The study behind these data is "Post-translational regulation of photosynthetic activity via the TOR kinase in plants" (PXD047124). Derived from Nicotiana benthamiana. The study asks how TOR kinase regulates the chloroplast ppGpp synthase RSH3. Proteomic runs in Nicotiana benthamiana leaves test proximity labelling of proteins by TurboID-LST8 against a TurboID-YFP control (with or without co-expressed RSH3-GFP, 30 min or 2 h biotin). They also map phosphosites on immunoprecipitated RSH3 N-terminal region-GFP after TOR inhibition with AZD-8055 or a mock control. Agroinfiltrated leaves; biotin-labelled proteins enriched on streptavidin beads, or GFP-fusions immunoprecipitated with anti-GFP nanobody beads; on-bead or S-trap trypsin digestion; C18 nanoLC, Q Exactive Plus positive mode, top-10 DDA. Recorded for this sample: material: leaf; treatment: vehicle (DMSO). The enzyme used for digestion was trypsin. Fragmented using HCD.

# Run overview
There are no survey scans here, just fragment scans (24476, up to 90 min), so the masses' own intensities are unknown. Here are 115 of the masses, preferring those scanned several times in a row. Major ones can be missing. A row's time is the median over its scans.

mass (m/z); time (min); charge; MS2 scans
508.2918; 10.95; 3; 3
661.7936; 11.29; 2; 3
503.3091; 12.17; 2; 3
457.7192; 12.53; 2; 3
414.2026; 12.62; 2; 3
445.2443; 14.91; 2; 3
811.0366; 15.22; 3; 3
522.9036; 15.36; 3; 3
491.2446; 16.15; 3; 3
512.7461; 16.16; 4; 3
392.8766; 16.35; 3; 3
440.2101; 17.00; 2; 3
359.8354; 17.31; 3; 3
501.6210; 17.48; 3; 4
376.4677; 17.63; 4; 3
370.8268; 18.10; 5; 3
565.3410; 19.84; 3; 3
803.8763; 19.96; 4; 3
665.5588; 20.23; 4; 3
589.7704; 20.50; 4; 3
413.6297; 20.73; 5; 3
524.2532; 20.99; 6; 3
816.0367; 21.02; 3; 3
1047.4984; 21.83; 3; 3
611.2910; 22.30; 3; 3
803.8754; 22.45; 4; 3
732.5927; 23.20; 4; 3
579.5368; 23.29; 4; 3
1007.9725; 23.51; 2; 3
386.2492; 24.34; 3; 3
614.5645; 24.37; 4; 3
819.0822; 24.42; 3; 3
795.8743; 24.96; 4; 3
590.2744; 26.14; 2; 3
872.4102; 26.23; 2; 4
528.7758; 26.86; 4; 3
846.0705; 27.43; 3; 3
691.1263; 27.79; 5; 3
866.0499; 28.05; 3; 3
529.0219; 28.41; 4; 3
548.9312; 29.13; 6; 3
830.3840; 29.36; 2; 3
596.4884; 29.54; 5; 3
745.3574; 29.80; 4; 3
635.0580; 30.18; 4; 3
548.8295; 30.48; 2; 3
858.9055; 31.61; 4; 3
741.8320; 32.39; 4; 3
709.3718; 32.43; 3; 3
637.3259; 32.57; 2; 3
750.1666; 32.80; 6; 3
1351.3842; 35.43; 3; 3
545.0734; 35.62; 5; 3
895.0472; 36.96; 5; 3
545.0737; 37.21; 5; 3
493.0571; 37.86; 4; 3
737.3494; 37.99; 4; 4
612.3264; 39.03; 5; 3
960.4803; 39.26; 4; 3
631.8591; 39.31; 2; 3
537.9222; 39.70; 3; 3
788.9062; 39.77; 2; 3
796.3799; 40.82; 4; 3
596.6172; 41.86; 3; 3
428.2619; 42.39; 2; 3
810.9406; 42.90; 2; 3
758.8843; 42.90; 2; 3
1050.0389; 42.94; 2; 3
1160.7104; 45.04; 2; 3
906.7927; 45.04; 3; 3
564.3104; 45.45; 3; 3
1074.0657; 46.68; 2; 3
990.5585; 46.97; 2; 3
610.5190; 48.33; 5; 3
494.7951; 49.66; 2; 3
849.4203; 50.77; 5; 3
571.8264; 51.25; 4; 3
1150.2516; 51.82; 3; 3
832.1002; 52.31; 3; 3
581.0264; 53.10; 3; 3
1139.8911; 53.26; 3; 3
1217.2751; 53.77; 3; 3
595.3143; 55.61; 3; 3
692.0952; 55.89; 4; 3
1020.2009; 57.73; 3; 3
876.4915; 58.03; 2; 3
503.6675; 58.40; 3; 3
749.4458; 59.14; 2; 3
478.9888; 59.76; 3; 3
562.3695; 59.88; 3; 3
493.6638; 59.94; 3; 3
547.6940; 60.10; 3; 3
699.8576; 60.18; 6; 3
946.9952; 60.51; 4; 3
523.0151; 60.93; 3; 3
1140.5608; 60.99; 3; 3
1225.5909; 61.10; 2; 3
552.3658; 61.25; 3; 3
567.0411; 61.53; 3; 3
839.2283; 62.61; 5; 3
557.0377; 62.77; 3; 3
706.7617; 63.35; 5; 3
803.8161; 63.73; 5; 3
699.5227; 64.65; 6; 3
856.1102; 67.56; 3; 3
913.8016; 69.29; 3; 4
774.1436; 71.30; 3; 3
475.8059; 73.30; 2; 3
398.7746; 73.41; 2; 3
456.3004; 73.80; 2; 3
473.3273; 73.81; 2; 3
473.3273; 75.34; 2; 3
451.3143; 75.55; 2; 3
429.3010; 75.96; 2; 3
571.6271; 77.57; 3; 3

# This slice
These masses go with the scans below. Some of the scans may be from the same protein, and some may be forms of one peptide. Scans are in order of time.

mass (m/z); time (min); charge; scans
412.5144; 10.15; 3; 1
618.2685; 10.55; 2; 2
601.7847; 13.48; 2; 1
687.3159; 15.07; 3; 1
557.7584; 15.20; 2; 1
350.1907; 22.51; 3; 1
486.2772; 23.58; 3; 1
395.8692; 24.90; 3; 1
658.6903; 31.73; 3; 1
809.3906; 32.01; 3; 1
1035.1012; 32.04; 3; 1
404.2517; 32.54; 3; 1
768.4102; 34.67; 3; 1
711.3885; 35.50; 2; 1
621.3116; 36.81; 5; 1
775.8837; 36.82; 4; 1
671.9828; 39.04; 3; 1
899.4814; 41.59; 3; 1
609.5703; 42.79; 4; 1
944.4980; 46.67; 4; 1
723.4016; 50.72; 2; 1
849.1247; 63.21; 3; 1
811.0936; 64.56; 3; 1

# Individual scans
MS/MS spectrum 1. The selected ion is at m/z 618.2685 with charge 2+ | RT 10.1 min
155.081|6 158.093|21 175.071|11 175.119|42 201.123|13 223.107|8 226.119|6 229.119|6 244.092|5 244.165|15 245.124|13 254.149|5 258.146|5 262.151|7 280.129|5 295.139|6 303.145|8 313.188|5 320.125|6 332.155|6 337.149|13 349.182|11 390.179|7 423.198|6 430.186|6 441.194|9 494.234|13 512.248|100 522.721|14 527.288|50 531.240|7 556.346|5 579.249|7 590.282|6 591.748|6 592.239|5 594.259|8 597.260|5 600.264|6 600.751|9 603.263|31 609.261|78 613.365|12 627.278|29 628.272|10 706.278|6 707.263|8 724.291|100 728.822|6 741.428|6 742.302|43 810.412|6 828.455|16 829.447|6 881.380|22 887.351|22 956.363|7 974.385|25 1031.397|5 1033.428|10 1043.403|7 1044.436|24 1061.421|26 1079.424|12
Fragment assignments:
y1-17	158.093
b2	175.071
y1	175.119
y2-17	245.124
y2	262.151
b3-18	320.125
y3-17	332.155
y3	349.182
y7-17^2	441.194
b4	494.234
y4	512.248
y8-17^2	522.721
y8^2	531.240
b5-17	592.239
b5	609.261
y5	627.278
b6-18	706.278
b6-17	707.263
b6	724.291
y6	742.302
y7-17	881.380
b7	887.351
b8-18	956.363
b8	974.385
a9	1033.428
b9-18	1043.403
y8-17	1044.436
b9	1061.421
Match: SSYRDDYSSR, 0.99
Source protein: Heterogeneous nuclear ribonucleoprotein R-like isoform X2 (LOC104213308, A0A1U7V7Z0, Nicotiana sylvestris)

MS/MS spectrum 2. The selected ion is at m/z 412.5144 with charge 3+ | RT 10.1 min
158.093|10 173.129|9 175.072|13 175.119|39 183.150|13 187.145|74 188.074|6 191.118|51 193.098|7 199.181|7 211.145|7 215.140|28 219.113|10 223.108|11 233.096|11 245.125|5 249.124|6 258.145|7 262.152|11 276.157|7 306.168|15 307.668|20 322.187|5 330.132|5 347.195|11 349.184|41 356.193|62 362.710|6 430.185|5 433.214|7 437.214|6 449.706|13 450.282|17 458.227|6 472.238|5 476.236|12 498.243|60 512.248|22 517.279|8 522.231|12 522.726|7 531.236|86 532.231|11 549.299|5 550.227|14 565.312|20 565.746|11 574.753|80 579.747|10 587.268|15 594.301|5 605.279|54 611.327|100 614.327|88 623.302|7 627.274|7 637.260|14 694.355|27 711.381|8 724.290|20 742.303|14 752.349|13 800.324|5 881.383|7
The same neutral mass as scan 1, in a different charge state and at about the same time. Shared peaks include scan 1's b6, y1, y2, y3, y4, y5, y6 and y8^2.
Fragment assignments:
y1-17	158.093
b2	175.072
y1	175.119
y2-17	245.125
y2	262.152
y3	349.184
y7^2	449.706
y4	512.248
y8-18^2	522.231
y8-17^2	522.726
y8^2	531.236
int YRDD	550.227
y9-18^2	565.746
y9^2	574.753
y5	627.274
b6	724.290
y6	742.303
y7-17	881.383
Match: SSYRDDYSSR, 0.99
Source protein: Heterogeneous nuclear ribonucleoprotein R-like isoform X2 (LOC104213308, A0A1U7V7Z0, Nicotiana sylvestris)

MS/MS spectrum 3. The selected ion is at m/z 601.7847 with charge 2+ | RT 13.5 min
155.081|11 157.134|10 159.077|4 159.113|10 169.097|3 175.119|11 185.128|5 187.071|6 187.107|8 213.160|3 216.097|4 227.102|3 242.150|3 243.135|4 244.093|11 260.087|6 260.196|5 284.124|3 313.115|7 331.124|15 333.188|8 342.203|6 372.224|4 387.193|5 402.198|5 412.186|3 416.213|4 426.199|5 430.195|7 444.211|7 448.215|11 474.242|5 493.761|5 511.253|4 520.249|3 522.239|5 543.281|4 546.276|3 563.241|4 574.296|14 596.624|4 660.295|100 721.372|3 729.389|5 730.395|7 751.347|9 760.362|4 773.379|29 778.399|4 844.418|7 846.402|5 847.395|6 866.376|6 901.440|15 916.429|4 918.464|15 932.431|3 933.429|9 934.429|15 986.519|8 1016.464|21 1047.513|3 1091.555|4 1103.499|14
Fragment assignments:
int AL-28	157.134
int AS	159.077
a2	159.113
b2-18	169.097
y1	175.119
int AL	185.128
int DA	187.071
b2	187.107
int GAL	242.150
int DGA	244.093
int SDG	260.087
b3-18	284.124
int SDGA	331.124
y3	333.188
y7^2	387.193
a5	402.198
b5-18	412.186
b5	430.195
y4	448.215
b6	543.281
y5	563.241
y6	660.295
y7	773.379
y8	844.418
y9	901.440
y10	1016.464
y11	1103.499
Match: VSDGALPDDASR, 0.99
Source protein: Sucrose nonfermenting 4-like protein isoform X1 (LOC107779994, A0AC58SKT5, Nicotiana tabacum)

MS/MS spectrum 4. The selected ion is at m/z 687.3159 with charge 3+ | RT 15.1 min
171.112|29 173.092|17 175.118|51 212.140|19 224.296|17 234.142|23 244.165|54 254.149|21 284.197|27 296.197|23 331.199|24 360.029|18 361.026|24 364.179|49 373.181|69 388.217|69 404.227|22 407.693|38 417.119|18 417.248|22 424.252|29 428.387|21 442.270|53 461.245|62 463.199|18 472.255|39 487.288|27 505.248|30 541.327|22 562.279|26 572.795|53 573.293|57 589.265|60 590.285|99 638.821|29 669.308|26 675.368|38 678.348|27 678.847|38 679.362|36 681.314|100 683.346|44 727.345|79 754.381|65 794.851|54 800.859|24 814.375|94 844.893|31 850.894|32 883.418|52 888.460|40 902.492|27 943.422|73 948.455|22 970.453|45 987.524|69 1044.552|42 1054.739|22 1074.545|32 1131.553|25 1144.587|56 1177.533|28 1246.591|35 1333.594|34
Fragment assignments:
y1	175.118
int VPG	254.149
y7^2	364.179
b3	373.181
y8^2	407.693
y5	461.245
b4	472.255
y11^2	589.265
y6	590.285
precursor-18^3	681.314
b7	683.346
y7	727.345
b8	754.381
y16^2	794.851
y8	814.375
b9	883.418
y9	943.422
b10	970.453
y11	1177.533
b13	1333.594
Match: RTDVPGGAESFESHETGGAR, 0.90
Source protein: AGO1-1 (Q2LFC4, Nicotiana benthamiana)

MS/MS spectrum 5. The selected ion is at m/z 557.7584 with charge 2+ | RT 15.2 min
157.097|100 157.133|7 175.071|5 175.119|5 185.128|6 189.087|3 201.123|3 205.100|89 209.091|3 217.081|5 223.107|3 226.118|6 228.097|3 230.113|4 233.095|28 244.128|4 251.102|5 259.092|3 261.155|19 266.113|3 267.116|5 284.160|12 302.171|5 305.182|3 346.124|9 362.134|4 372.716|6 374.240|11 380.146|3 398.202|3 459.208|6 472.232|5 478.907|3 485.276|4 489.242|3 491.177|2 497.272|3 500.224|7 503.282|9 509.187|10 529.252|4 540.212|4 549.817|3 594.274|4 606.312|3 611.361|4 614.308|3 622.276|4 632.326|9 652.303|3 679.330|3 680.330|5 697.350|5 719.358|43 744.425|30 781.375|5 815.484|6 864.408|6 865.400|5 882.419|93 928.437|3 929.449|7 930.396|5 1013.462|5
Fragment assignments:
int SE-28	189.087
a2	205.100
int SE	217.081
int YS-28	223.107
b2	233.095
y2-17	244.128
int YS	251.102
int EE	259.092
y2	261.155
int SEE	346.124
int YSE-18	362.134
y3	374.240
int YSE	380.146
int SEEL	459.208
y4-18	485.276
y4	503.282
int YSEE	509.187
y5-18	614.308
y5	632.326
y6	719.358
y7-18	864.408
y7-17	865.400
y7	882.419
y8	1013.462
Match: TMYSEELNK, 0.99
Source protein: Annexin (LOC104228987, A0A1U7WIT7, Nicotiana sylvestris)

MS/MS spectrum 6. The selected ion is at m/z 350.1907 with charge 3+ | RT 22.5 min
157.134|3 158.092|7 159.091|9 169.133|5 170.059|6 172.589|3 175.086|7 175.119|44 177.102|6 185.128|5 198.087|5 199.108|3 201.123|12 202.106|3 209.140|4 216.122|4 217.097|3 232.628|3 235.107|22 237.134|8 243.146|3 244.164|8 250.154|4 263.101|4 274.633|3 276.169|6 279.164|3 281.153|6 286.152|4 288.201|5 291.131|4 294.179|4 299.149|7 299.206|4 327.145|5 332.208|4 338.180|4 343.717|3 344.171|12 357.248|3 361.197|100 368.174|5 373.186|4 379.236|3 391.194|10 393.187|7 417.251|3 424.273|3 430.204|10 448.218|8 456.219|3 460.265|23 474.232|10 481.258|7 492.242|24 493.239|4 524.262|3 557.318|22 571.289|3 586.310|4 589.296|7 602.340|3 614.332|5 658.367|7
Fragment assignments:
y1-17	158.092
Imm-W	159.091
y2-17^2	172.589
y1	175.119
int TP	199.108
a2	235.107
b2	263.101
int FK	276.169
y4^2	279.164
int VW	286.152
y2-17	344.171
y2	361.197
b3-18	373.186
b3	391.194
y3	460.265
b4-18	474.232
b4	492.242
y4	557.318
b5-18	571.289
b5	589.296
y5	658.367
Match: DFKTPVWR, 0.99
Source protein: Protein SEC13 homolog (LOC104216238, A0A1U7VQD0, Nicotiana sylvestris)

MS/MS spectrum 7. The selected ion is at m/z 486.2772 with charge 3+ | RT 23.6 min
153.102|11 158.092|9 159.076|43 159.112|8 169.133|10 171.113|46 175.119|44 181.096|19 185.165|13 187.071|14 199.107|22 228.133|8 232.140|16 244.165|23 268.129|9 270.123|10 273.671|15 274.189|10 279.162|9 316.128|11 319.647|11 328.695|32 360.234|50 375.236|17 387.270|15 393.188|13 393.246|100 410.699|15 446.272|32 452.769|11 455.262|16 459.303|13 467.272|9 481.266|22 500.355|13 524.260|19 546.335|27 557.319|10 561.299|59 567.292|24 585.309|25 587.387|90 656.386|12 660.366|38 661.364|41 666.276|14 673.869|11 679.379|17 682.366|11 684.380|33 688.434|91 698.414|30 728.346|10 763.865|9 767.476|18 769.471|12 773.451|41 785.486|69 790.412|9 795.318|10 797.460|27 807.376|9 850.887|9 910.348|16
Fragment assignments:
y1-17	158.092
y1	175.119
y3	375.236
y4	446.272
y5	561.299
b6	585.309
a7	656.386
y6	660.366
y13^2	679.379
b7	684.380
a8	769.471
y7	773.451
b8	797.460
Match: VGGRNTVLVDAISR, 0.50; else VGGRNTVLVDALSR, 0.50
These differ only by I and L, which have the same mass.
Source protein: AGO1-1 (Q2LFC4, Nicotiana benthamiana)

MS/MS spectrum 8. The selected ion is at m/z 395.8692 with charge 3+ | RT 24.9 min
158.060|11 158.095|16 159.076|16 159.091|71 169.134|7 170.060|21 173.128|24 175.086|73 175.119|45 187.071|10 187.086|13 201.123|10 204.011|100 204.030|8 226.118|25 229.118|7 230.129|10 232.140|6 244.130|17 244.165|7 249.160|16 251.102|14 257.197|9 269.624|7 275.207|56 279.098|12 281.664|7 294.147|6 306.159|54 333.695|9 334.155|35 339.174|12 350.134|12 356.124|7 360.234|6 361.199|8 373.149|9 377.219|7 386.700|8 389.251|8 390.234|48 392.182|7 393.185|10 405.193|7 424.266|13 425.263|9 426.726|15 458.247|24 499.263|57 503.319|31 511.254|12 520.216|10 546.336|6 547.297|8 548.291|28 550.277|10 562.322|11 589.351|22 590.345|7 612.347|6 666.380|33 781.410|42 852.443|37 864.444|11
Fragment assignments:
Imm-W	159.091
y2-18	257.197
y2	275.207
a2	306.159
y5^2	333.695
b2	334.155
int ADY	350.134
int WAD	373.149
y3	390.234
int DYI	392.182
b3	405.193
y7^2	426.726
y4	503.319
y8-17^2	511.254
b4	520.216
y5	666.380
y6	781.410
y7	852.443
Match: FWADYIDKK, 0.99
Source protein: Probable glutathione S-transferase (Q03666, Nicotiana tabacum) (or a close relative)

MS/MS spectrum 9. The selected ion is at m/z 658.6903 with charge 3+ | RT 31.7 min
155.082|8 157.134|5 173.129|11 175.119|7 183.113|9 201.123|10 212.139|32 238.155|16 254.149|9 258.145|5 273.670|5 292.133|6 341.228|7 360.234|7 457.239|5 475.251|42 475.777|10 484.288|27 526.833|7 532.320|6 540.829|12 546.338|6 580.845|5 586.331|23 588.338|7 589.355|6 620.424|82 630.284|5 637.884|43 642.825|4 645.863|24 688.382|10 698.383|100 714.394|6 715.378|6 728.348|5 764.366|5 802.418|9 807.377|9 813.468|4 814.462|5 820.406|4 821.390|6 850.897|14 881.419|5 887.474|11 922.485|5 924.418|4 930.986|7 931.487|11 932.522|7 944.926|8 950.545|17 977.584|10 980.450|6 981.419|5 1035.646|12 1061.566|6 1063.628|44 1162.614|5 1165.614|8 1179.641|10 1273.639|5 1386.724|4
Fragment assignments:
a2	173.129
b2-18	183.113
b2	201.123
b3-18	254.149
y5-18	457.239
y5	475.251
y6	588.338
y12-18^2	642.825
y15^2	802.418
y17^2	887.474
y18-17^2	922.485
y18^2	930.986
y18^2 M+1	931.487
y11	1165.614
b12	1273.639
b13	1386.724
Match: ISAVLSTHTAYELLPGSSK, 0.90
Source protein: Sucrose nonfermenting 4-like protein isoform X1 (LOC107779994, A0AC58SKT5, Nicotiana tabacum)

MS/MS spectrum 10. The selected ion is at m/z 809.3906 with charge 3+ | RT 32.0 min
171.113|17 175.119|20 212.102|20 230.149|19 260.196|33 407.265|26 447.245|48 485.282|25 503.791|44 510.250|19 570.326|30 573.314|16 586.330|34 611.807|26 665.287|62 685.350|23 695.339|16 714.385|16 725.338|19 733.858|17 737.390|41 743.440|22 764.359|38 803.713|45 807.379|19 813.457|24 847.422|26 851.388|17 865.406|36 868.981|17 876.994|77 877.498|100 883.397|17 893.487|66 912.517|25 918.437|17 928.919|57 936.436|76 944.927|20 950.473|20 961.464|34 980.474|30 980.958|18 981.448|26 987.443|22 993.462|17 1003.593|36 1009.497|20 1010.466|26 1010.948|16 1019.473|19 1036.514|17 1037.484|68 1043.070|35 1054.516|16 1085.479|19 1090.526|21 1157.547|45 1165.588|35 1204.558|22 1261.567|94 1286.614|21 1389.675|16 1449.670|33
Fragment assignments:
int TK	230.149
y2	260.196
y3	407.265
b9-18^2	510.250
y4	570.326
b11^2	611.807
b5	665.287
y5	685.350
y11^2	695.339
b6	764.359
precursor-17^3	803.713
b7	865.406
b8-18	918.437
b16^2	928.919
b8	936.436
y7	961.464
a9	1009.497
b17^2	1010.466
b9-18	1019.473
b9	1037.484
y8	1090.526
b10	1165.588
y9	1204.558
y10	1261.567
y11	1389.675
Match: YRTEDVTATKGNEFEDYFLK, 0.99
Source protein: RNA helicase (LOC104210135, A0A1U7USQ9, Nicotiana sylvestris)

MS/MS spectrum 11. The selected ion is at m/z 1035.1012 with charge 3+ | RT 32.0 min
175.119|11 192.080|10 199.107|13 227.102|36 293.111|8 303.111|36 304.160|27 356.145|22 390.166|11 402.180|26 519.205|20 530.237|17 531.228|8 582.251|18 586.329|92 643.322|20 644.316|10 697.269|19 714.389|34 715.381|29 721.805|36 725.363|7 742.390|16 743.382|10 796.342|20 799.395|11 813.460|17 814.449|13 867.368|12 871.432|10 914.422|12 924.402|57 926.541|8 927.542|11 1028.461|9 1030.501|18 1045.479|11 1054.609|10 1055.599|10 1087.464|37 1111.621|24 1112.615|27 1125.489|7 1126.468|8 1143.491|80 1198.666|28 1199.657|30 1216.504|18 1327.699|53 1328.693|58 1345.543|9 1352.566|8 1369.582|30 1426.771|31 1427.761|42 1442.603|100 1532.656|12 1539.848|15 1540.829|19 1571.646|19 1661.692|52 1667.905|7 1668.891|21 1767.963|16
Fragment assignments:
y1	175.119
int PE-28	199.107
int PE	227.102
int EY	293.111
y2	304.160
int EPE	356.145
y6-17^2	390.166
int PEYE	519.205
y4	582.251
y5	697.269
y12^2	721.805
y6	796.342
b7	799.395
y7	867.368
b8	914.422
y8	924.402
b9	1028.461
y9	1087.464
b10-18	1125.489
b10-17	1126.468
b10	1143.491
y10	1216.504
y11	1345.543
b12-17	1352.566
b12	1369.582
y12	1442.603
b13	1532.656
y13	1571.646
b14	1661.692
Match: GERLDLDDNDPEYEPEEYGAVDYDER, 0.99
Source protein: Heterogeneous nuclear ribonucleoprotein R-like isoform X2 (LOC104213308, A0A1U7V7Z0, Nicotiana sylvestris)

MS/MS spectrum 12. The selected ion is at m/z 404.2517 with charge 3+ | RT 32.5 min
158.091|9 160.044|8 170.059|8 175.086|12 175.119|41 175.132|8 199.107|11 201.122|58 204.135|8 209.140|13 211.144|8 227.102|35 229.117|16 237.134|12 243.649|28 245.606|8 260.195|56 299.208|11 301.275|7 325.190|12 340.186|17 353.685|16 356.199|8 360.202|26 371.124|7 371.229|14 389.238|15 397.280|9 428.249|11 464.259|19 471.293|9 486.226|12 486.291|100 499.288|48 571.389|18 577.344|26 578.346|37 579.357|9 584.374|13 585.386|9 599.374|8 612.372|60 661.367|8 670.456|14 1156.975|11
Fragment assignments:
y4^2	243.649
y2	260.195
b3	299.208
int LPE	340.186
y3-18	371.229
y3	389.238
b4	428.249
a5	471.293
y4	486.291
b5	499.288
a6	584.374
y5	599.374
b6	612.372
Match: KGLEALLPELK, 0.99
Source protein: Malate dehydrogenase (LOC104249082, A0A1U7YI28, Nicotiana sylvestris)

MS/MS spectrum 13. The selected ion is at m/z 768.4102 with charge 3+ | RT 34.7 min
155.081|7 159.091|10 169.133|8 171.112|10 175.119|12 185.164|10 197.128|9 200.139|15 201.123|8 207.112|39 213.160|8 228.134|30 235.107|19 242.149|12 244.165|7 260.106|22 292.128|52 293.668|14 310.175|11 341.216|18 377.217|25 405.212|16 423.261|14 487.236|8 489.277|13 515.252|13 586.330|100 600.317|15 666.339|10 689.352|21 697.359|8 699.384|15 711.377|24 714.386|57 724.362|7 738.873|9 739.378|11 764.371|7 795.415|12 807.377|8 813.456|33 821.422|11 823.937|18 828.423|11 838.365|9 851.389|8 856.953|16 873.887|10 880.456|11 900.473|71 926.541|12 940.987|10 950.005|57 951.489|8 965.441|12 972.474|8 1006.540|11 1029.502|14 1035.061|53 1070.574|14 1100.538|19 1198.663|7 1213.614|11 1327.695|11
Fragment assignments:
a2	207.112
b2	235.107
int AGL	242.149
b3	292.128
y2	310.175
int AGLV	341.216
a4	377.217
b4	405.212
y3	423.261
y5	666.339
b13-18^2	697.359
y14^2	856.953
y15^2	900.473
b17^2	940.987
y16^2	950.005
y17^2	1006.540
y18^2	1035.061
y19^2	1070.574
Match: YAGLVSAQAHRQELIQDLYK, 0.90
Source protein: AGO1-1 (Q2LFC4, Nicotiana benthamiana)

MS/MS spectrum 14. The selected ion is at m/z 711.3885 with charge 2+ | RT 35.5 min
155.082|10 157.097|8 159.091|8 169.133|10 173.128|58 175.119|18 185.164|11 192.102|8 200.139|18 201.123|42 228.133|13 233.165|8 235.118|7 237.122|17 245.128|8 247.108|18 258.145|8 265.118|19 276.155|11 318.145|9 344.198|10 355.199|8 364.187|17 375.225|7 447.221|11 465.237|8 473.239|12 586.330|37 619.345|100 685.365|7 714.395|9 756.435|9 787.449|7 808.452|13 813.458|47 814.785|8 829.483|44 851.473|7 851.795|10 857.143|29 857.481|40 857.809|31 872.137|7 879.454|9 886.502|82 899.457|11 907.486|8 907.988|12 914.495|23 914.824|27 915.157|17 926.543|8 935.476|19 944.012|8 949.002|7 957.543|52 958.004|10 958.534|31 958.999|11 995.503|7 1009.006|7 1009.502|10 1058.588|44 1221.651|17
Fragment assignments:
int GP	155.082
a2	173.128
b2	201.123
int YT-28	237.122
int PF	245.128
int YT-18	247.108
y2-18	258.145
int YT	265.118
y2	276.155
int PFV	344.198
b3	364.187
y3	375.225
b4-18	447.221
b4	465.237
int PFVQ(+0.98)	473.239
y5	619.345
y7	829.483
y8	886.502
y9	957.543
y10	1058.588
y11	1221.651
Match: SLYTAGPLPFVQ(+0.98)K, 0.99
Source protein: AGO1-1 (Q2LFC4, Nicotiana benthamiana)

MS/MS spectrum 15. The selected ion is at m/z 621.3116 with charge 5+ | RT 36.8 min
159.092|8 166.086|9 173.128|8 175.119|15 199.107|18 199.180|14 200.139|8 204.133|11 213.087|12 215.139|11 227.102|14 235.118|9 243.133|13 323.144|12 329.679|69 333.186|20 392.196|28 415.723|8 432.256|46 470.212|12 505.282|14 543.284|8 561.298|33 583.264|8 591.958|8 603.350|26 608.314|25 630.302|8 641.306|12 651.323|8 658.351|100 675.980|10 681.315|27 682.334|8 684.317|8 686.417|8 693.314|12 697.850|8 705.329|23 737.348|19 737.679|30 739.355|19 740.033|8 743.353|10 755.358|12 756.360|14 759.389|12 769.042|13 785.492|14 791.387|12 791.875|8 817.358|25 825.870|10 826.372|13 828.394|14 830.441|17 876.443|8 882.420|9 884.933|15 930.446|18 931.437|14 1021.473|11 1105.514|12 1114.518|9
Fragment assignments:
y1	175.119
int TP	199.107
int PD	213.087
int IT	215.139
int PE	227.102
int EL	243.133
b3	323.144
y6^2	329.679
y3	333.186
y4	432.256
b4	470.212
y5-18	543.284
y5	561.298
y6	658.351
b17^3	681.315
b12-18^2	684.317
b19^3	743.353
y7	759.389
b7	817.358
b15^2	882.420
b8	930.446
b17^2	1021.473
b19-18^2	1105.514
b19^2	1114.518
Match: ANHFFAELPDKDLHQYDVSITPEVASR selected as M+3, 0.99
Source protein: AGO1-1 (Q2LFC4, Nicotiana benthamiana)

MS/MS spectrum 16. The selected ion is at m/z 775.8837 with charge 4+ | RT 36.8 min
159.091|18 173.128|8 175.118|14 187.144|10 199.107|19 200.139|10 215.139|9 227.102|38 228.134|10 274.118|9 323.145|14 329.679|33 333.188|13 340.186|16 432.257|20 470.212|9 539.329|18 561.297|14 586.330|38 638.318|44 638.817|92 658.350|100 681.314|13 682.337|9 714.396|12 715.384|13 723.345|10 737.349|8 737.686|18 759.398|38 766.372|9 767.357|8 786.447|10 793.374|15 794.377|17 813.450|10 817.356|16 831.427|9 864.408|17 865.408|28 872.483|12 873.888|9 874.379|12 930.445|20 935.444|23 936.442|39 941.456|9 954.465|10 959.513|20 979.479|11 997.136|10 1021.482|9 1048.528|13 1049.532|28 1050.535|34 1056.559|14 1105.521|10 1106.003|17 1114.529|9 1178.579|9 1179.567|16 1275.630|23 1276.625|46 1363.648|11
Fragment assignments:
y1	175.118
b3	323.145
y6^2	329.679
y3	333.188
int ELP	340.186
y4	432.257
b4	470.212
y5	561.297
y6	658.350
b17^3	681.314
y7	759.398
b7	817.356
y8	872.483
b8	930.445
y9	959.513
b17^2	1021.482
b19-18^2	1105.521
b19-17^2	1106.003
b19^2	1114.529
Match: ANHFFAELPDKDLHQYDVSITPEVASR selected as M+1, 0.98
Source protein: AGO1-1 (Q2LFC4, Nicotiana benthamiana)

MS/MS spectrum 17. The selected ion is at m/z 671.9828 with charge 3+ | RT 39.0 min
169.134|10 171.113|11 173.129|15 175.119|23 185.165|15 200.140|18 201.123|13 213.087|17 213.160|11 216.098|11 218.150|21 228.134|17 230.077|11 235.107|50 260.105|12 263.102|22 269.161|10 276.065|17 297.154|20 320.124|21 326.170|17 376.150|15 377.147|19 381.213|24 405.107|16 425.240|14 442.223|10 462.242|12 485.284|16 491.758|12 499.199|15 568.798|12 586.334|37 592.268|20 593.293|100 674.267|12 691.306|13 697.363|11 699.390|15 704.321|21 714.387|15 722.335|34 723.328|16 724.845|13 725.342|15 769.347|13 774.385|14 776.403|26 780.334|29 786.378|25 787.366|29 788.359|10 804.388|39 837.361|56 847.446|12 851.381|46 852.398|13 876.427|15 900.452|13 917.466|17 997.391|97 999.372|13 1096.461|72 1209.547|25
Fragment assignments:
int LV-28	185.165
y2-18	200.140
y2-17	201.123
int PD	213.087
int LV	213.160
b3	216.098
y2	218.150
int NI	228.134
int DN	230.077
int YA	235.107
int VC(+57.02)	260.105
int FD	263.102
int C(+57.02)D	276.065
y5^2	297.154
int PDY	376.150
int FDN	377.147
y3	381.213
int C(+57.02)DE	405.107
y8^2	499.199
y5	593.293
b7	691.306
y6-18	704.321
y6	722.335
b8-18	786.378
b8-17	787.366
b8	804.388
y7	837.361
b9-17	900.452
b9	917.466
y8	997.391
y9	1096.461
y10	1209.547
Match: AGSVFDNILVC(+57.02)DEPDYAK selected as M+1, 0.90
Source protein: Calreticulin (LOC104234366, A0A1U7XIC5, Nicotiana sylvestris)

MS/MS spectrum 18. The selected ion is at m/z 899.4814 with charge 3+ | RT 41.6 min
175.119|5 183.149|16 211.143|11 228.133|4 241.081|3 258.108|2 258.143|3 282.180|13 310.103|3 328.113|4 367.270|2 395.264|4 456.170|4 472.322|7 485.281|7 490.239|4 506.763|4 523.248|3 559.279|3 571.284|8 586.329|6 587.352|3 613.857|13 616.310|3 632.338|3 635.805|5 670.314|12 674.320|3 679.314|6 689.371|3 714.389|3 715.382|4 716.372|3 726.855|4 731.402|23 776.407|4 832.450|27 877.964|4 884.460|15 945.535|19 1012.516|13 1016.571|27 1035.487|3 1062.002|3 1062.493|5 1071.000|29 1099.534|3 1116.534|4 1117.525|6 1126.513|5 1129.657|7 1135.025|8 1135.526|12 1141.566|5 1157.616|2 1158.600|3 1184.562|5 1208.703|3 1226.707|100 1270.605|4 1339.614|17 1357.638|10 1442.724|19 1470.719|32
Fragment assignments:
y1	175.119
int PI-28	183.149
int PI	211.143
int QE	258.108
int PIA	282.180
int IPIA	395.264
y4	472.322
b4	490.239
b9^2	506.763
b10^2	571.284
y5	587.352
y12^2	613.857
b11^2	635.805
b12-18^2	670.314
b6	674.320
b12^2	679.314
b13-18^2	726.855
y7	731.402
y8	832.450
b8	884.460
y9	945.535
b9	1012.516
y10	1016.571
y11	1129.657
b10	1141.566
y12-18	1208.703
y12	1226.707
b11	1270.605
b12-18	1339.614
b12	1357.638
a13	1442.724
b13	1470.719
Match: GFERPSPIQEESIPIALTGSDILAR, 0.99
Source protein: RNA helicase (LOC104210135, A0A1U7USQ9, Nicotiana sylvestris)

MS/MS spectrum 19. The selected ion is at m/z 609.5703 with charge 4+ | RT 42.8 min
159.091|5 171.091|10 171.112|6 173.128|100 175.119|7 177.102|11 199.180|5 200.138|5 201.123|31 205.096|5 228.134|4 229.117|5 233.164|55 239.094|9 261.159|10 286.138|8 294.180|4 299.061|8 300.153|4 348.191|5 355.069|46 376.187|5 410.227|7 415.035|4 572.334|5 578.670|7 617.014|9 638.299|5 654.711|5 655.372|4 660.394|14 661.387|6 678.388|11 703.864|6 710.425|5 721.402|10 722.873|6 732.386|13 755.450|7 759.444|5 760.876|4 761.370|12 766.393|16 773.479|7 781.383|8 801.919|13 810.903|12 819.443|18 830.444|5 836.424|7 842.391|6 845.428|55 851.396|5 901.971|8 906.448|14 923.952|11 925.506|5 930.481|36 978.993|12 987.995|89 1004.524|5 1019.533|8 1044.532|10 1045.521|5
Fragment assignments:
Imm-W	159.091
int GL	171.112
a2	173.128
b2	201.123
int ID	229.117
int FI-28	233.164
int FI	261.159
int IDG	286.138
b3	348.191
int FID	376.187
y11^2	722.873
y12^2	766.393
y13^2	801.919
y14-18^2	836.424
y14^2	845.428
y15^2	901.971
y16^2	930.481
y17-18^2	978.993
y17^2	987.995
y18^2	1044.532
Match: TVFIDGLSASWDEDRVRDLLK, 0.99
Source protein: Heterogeneous nuclear ribonucleoprotein R-like isoform X2 (LOC104213308, A0A1U7V7Z0, Nicotiana sylvestris)

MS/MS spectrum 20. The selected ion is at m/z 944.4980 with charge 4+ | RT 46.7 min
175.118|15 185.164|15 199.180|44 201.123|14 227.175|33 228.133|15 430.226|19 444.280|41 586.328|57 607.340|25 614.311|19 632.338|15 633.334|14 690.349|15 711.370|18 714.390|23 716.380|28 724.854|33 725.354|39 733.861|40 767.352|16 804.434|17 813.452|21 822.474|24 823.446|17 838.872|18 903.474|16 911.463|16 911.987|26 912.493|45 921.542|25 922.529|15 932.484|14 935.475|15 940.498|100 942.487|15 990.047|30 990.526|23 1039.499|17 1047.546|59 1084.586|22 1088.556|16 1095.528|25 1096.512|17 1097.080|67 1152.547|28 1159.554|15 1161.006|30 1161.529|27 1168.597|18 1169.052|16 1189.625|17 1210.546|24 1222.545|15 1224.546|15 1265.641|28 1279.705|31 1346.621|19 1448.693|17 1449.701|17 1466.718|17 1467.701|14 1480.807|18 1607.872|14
Fragment assignments:
a2	199.180
int SI	201.123
b2	227.175
int LN	228.133
y4	444.280
y5	607.340
b11^2	633.334
b12^2	690.349
b13-18^2	724.854
b13-17^2	725.354
b13^2	733.861
y15^2	804.434
y7	822.474
y18-17^2	903.474
y18^2	911.987
y18^2 M+1	912.493
y8	921.542
y19^2	940.498
y20^2	990.047
y21^2	1047.546
y22-17^2	1088.556
b9	1095.528
y22^2	1097.080
b10	1152.547
b11	1265.641
y11	1279.705
b13-18	1448.693
b13-17	1449.701
b13	1466.718
y15	1607.872
Match: ILEDYKGFEGLNSIVDVGGGTGATVNMIVSKYPSIK selected as M+3, 0.90
Source protein: Caffeic acid 3-O-methyltransferase (LOC104210365, A0A1U7UN20, Nicotiana sylvestris)

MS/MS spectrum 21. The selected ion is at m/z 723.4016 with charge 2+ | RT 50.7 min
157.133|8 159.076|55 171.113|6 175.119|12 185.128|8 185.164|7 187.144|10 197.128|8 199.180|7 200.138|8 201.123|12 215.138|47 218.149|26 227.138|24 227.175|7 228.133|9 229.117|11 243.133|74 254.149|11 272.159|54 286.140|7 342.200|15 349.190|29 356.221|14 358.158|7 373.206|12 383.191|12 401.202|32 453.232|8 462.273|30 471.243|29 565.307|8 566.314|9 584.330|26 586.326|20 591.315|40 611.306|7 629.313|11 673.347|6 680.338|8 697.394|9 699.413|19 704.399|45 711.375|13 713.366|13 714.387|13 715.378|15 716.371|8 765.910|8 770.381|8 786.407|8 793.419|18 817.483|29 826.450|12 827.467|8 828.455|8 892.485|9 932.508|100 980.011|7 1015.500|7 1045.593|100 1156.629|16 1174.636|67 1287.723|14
Fragment assignments:
int AL-28	157.133
b2	159.076
int AL	185.128
int LL-28	199.180
y2-18	200.138
y2-17	201.123
int LE-28	215.138
y2	218.149
int LL	227.175
int LD	229.117
int LE	243.133
b3-18	254.149
b3	272.159
int LDL	342.200
y3	349.190
int ELD	358.158
a4	373.206
b4-18	383.191
b4	401.202
y4	462.273
int LELD	471.243
y5	591.315
b6-18	611.306
b6	629.313
y6	704.399
precursor-18^2	714.387
y7	817.483
y8	932.508
y9	1045.593
y10-18	1156.629
y10	1174.636
y11	1287.723
Match: SALELDLLELMAK, 0.99
Source protein: a variant or close relative of Caffeic acid 3-O-methyltransferase (LOC104210365, A0A1U7UN20, Nicotiana sylvestris)

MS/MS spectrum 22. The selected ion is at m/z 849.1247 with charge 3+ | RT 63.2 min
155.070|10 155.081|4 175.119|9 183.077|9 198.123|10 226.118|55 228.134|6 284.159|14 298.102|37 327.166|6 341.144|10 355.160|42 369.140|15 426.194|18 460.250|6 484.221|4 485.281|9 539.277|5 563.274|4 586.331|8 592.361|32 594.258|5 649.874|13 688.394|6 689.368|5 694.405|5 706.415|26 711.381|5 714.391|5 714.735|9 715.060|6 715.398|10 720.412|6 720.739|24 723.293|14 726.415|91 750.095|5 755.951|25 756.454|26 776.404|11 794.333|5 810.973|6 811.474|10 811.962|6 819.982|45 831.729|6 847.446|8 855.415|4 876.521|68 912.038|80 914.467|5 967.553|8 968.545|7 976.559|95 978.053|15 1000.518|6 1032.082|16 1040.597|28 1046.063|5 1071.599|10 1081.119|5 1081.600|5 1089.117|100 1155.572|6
Fragment assignments:
a2	155.081
y1	175.119
b2	183.077
int PQ-28	198.123
int PQ	226.118
int QV	228.134
b3	298.102
a4	341.144
int PQE	355.160
b4	369.140
int APQE	426.194
y4	460.250
y10^2	592.361
y11^2	649.874
y12^2	706.415
b7	723.293
y20^3	750.095
y13^2	755.951
y13^2 M+1	756.454
b8	794.333
y14-18^2	810.973
y14-17^2	811.474
y14^2	819.982
y15^2	876.521
y16^2	912.038
y17-18^2	967.553
y17^2	976.559
y18-17^2	1032.082
y18^2	1040.597
y19^2	1089.117
Match: (-17.03)-QADAPQEALQVLDIVLRELPTSR, 0.99
Source protein: AGO1-1 (Q2LFC4, Nicotiana benthamiana)

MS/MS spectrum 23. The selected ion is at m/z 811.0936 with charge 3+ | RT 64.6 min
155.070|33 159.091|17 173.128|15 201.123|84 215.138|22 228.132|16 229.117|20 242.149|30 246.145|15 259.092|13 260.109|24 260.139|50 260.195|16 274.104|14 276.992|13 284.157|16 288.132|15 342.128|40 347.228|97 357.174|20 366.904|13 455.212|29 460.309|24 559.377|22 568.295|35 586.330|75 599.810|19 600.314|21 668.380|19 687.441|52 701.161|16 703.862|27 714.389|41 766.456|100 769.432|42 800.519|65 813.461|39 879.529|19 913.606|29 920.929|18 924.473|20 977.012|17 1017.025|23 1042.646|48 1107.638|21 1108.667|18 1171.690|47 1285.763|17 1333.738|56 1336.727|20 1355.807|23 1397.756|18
Fragment assignments:
a2	201.123
b2	229.117
y2	260.195
int SAD	274.104
y3	347.228
b3	357.174
y4	460.309
y5	559.377
y6	687.441
y7	800.519
y8	913.606
y9	1042.646
y10	1171.690
y12	1355.807
Match: DLQSADMSEVAIEELLQVLSLK, 0.99
Source protein: histidine--tRNA ligase (LOC104214965, A0A1U7VDI2, Nicotiana sylvestris)

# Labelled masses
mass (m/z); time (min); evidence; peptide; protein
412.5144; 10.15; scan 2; SSYRDDYSSR; Heterogeneous nuclear ribonucleoprotein R-like isoform X2 (A0A1U7V7Z0)
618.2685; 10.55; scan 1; SSYRDDYSSR; Heterogeneous nuclear ribonucleoprotein R-like isoform X2 (A0A1U7V7Z0)
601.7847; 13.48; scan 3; VSDGALPDDASR; Sucrose nonfermenting 4-like protein isoform X1 (A0AC58SKT5)
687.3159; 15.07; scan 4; RTDVPGGAESFESHETGGAR; AGO1-1 (Q2LFC4)
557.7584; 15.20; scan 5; TMYSEELNK; Annexin (A0A1U7WIT7)
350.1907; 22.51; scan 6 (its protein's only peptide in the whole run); DFKTPVWR; Protein SEC13 homolog (A0A1U7VQD0) (rests on one peptide)
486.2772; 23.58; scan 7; VGGRNTVLVDAISR (I or L uncertain); AGO1-1 (Q2LFC4)
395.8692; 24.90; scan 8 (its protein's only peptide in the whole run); FWADYIDKK; Probable glutathione S-transferase (Q03666) (or a close relative) (rests on one peptide)
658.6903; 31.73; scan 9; ISAVLSTHTAYELLPGSSK; Sucrose nonfermenting 4-like protein isoform X1 (A0AC58SKT5)
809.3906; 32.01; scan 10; YRTEDVTATKGNEFEDYFLK; RNA helicase (A0A1U7USQ9)
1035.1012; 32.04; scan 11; GERLDLDDNDPEYEPEEYGAVDYDER; Heterogeneous nuclear ribonucleoprotein R-like isoform X2 (A0A1U7V7Z0)
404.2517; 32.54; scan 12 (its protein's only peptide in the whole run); KGLEALLPELK; Malate dehydrogenase (A0A1U7YI28) (rests on one peptide)
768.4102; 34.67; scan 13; YAGLVSAQAHRQELIQDLYK; AGO1-1 (Q2LFC4)
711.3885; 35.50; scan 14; SLYTAGPLPFVQ(+0.98)K; AGO1-1 (Q2LFC4)
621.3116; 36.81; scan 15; ANHFFAELPDKDLHQYDVSITPEVASR selected as M+3; AGO1-1 (Q2LFC4)
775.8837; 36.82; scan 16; ANHFFAELPDKDLHQYDVSITPEVASR selected as M+1; AGO1-1 (Q2LFC4)
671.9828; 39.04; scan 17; AGSVFDNILVC(+57.02)DEPDYAK selected as M+1; Calreticulin (A0A1U7XIC5)
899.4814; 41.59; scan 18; GFERPSPIQEESIPIALTGSDILAR; RNA helicase (A0A1U7USQ9)
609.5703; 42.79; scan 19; TVFIDGLSASWDEDRVRDLLK; Heterogeneous nuclear ribonucleoprotein R-like isoform X2 (A0A1U7V7Z0)
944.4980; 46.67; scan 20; ILEDYKGFEGLNSIVDVGGGTGATVNMIVSKYPSIK selected as M+3; Caffeic acid 3-O-methyltransferase (A0A1U7UN20)
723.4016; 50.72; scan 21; SALELDLLELMAK; a variant or close relative of Caffeic acid 3-O-methyltransferase (A0A1U7UN20)
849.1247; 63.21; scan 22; (-17.03)-QADAPQEALQVLDIVLRELPTSR; AGO1-1 (Q2LFC4)
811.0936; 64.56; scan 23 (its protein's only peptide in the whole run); DLQSADMSEVAIEELLQVLSLK; histidine--tRNA ligase (A0A1U7VDI2) (rests on one peptide)

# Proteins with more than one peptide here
- Scans 1, 2, 11 and 19: 3 peptides of Heterogeneous nuclear ribonucleoprotein R-like isoform X2 (LOC104213308, A0A1U7V7Z0, Nicotiana sylvestris). These scans cover residues 101-126, 387-407 and 602-611 of its 795 residues.
- Scans 3 and 9: 2 peptides of Sucrose nonfermenting 4-like protein isoform X1 (LOC107779994, A0AC58SKT5, Nicotiana tabacum). These scans cover residues 130-141 and 154-172 of its 486 residues.
- Scans 4, 7, 13, 14, 15, 16 and 22: 6 peptides of AGO1-1 (Q2LFC4, Nicotiana benthamiana). These scans cover residues 6-25, 197-223, 254-266, 311-333, 733-746 and 791-810 of its 1052 residues.
- Scans 10 and 18: 2 peptides of RNA helicase (LOC104210135, A0A1U7USQ9, Nicotiana sylvestris). These scans cover residues 119-138 and 149-173 of its 504 residues.
- Scans 20 and 21: 2 peptides of Caffeic acid 3-O-methyltransferase (LOC104210365, A0A1U7UN20, Nicotiana sylvestris) or of its close relatives.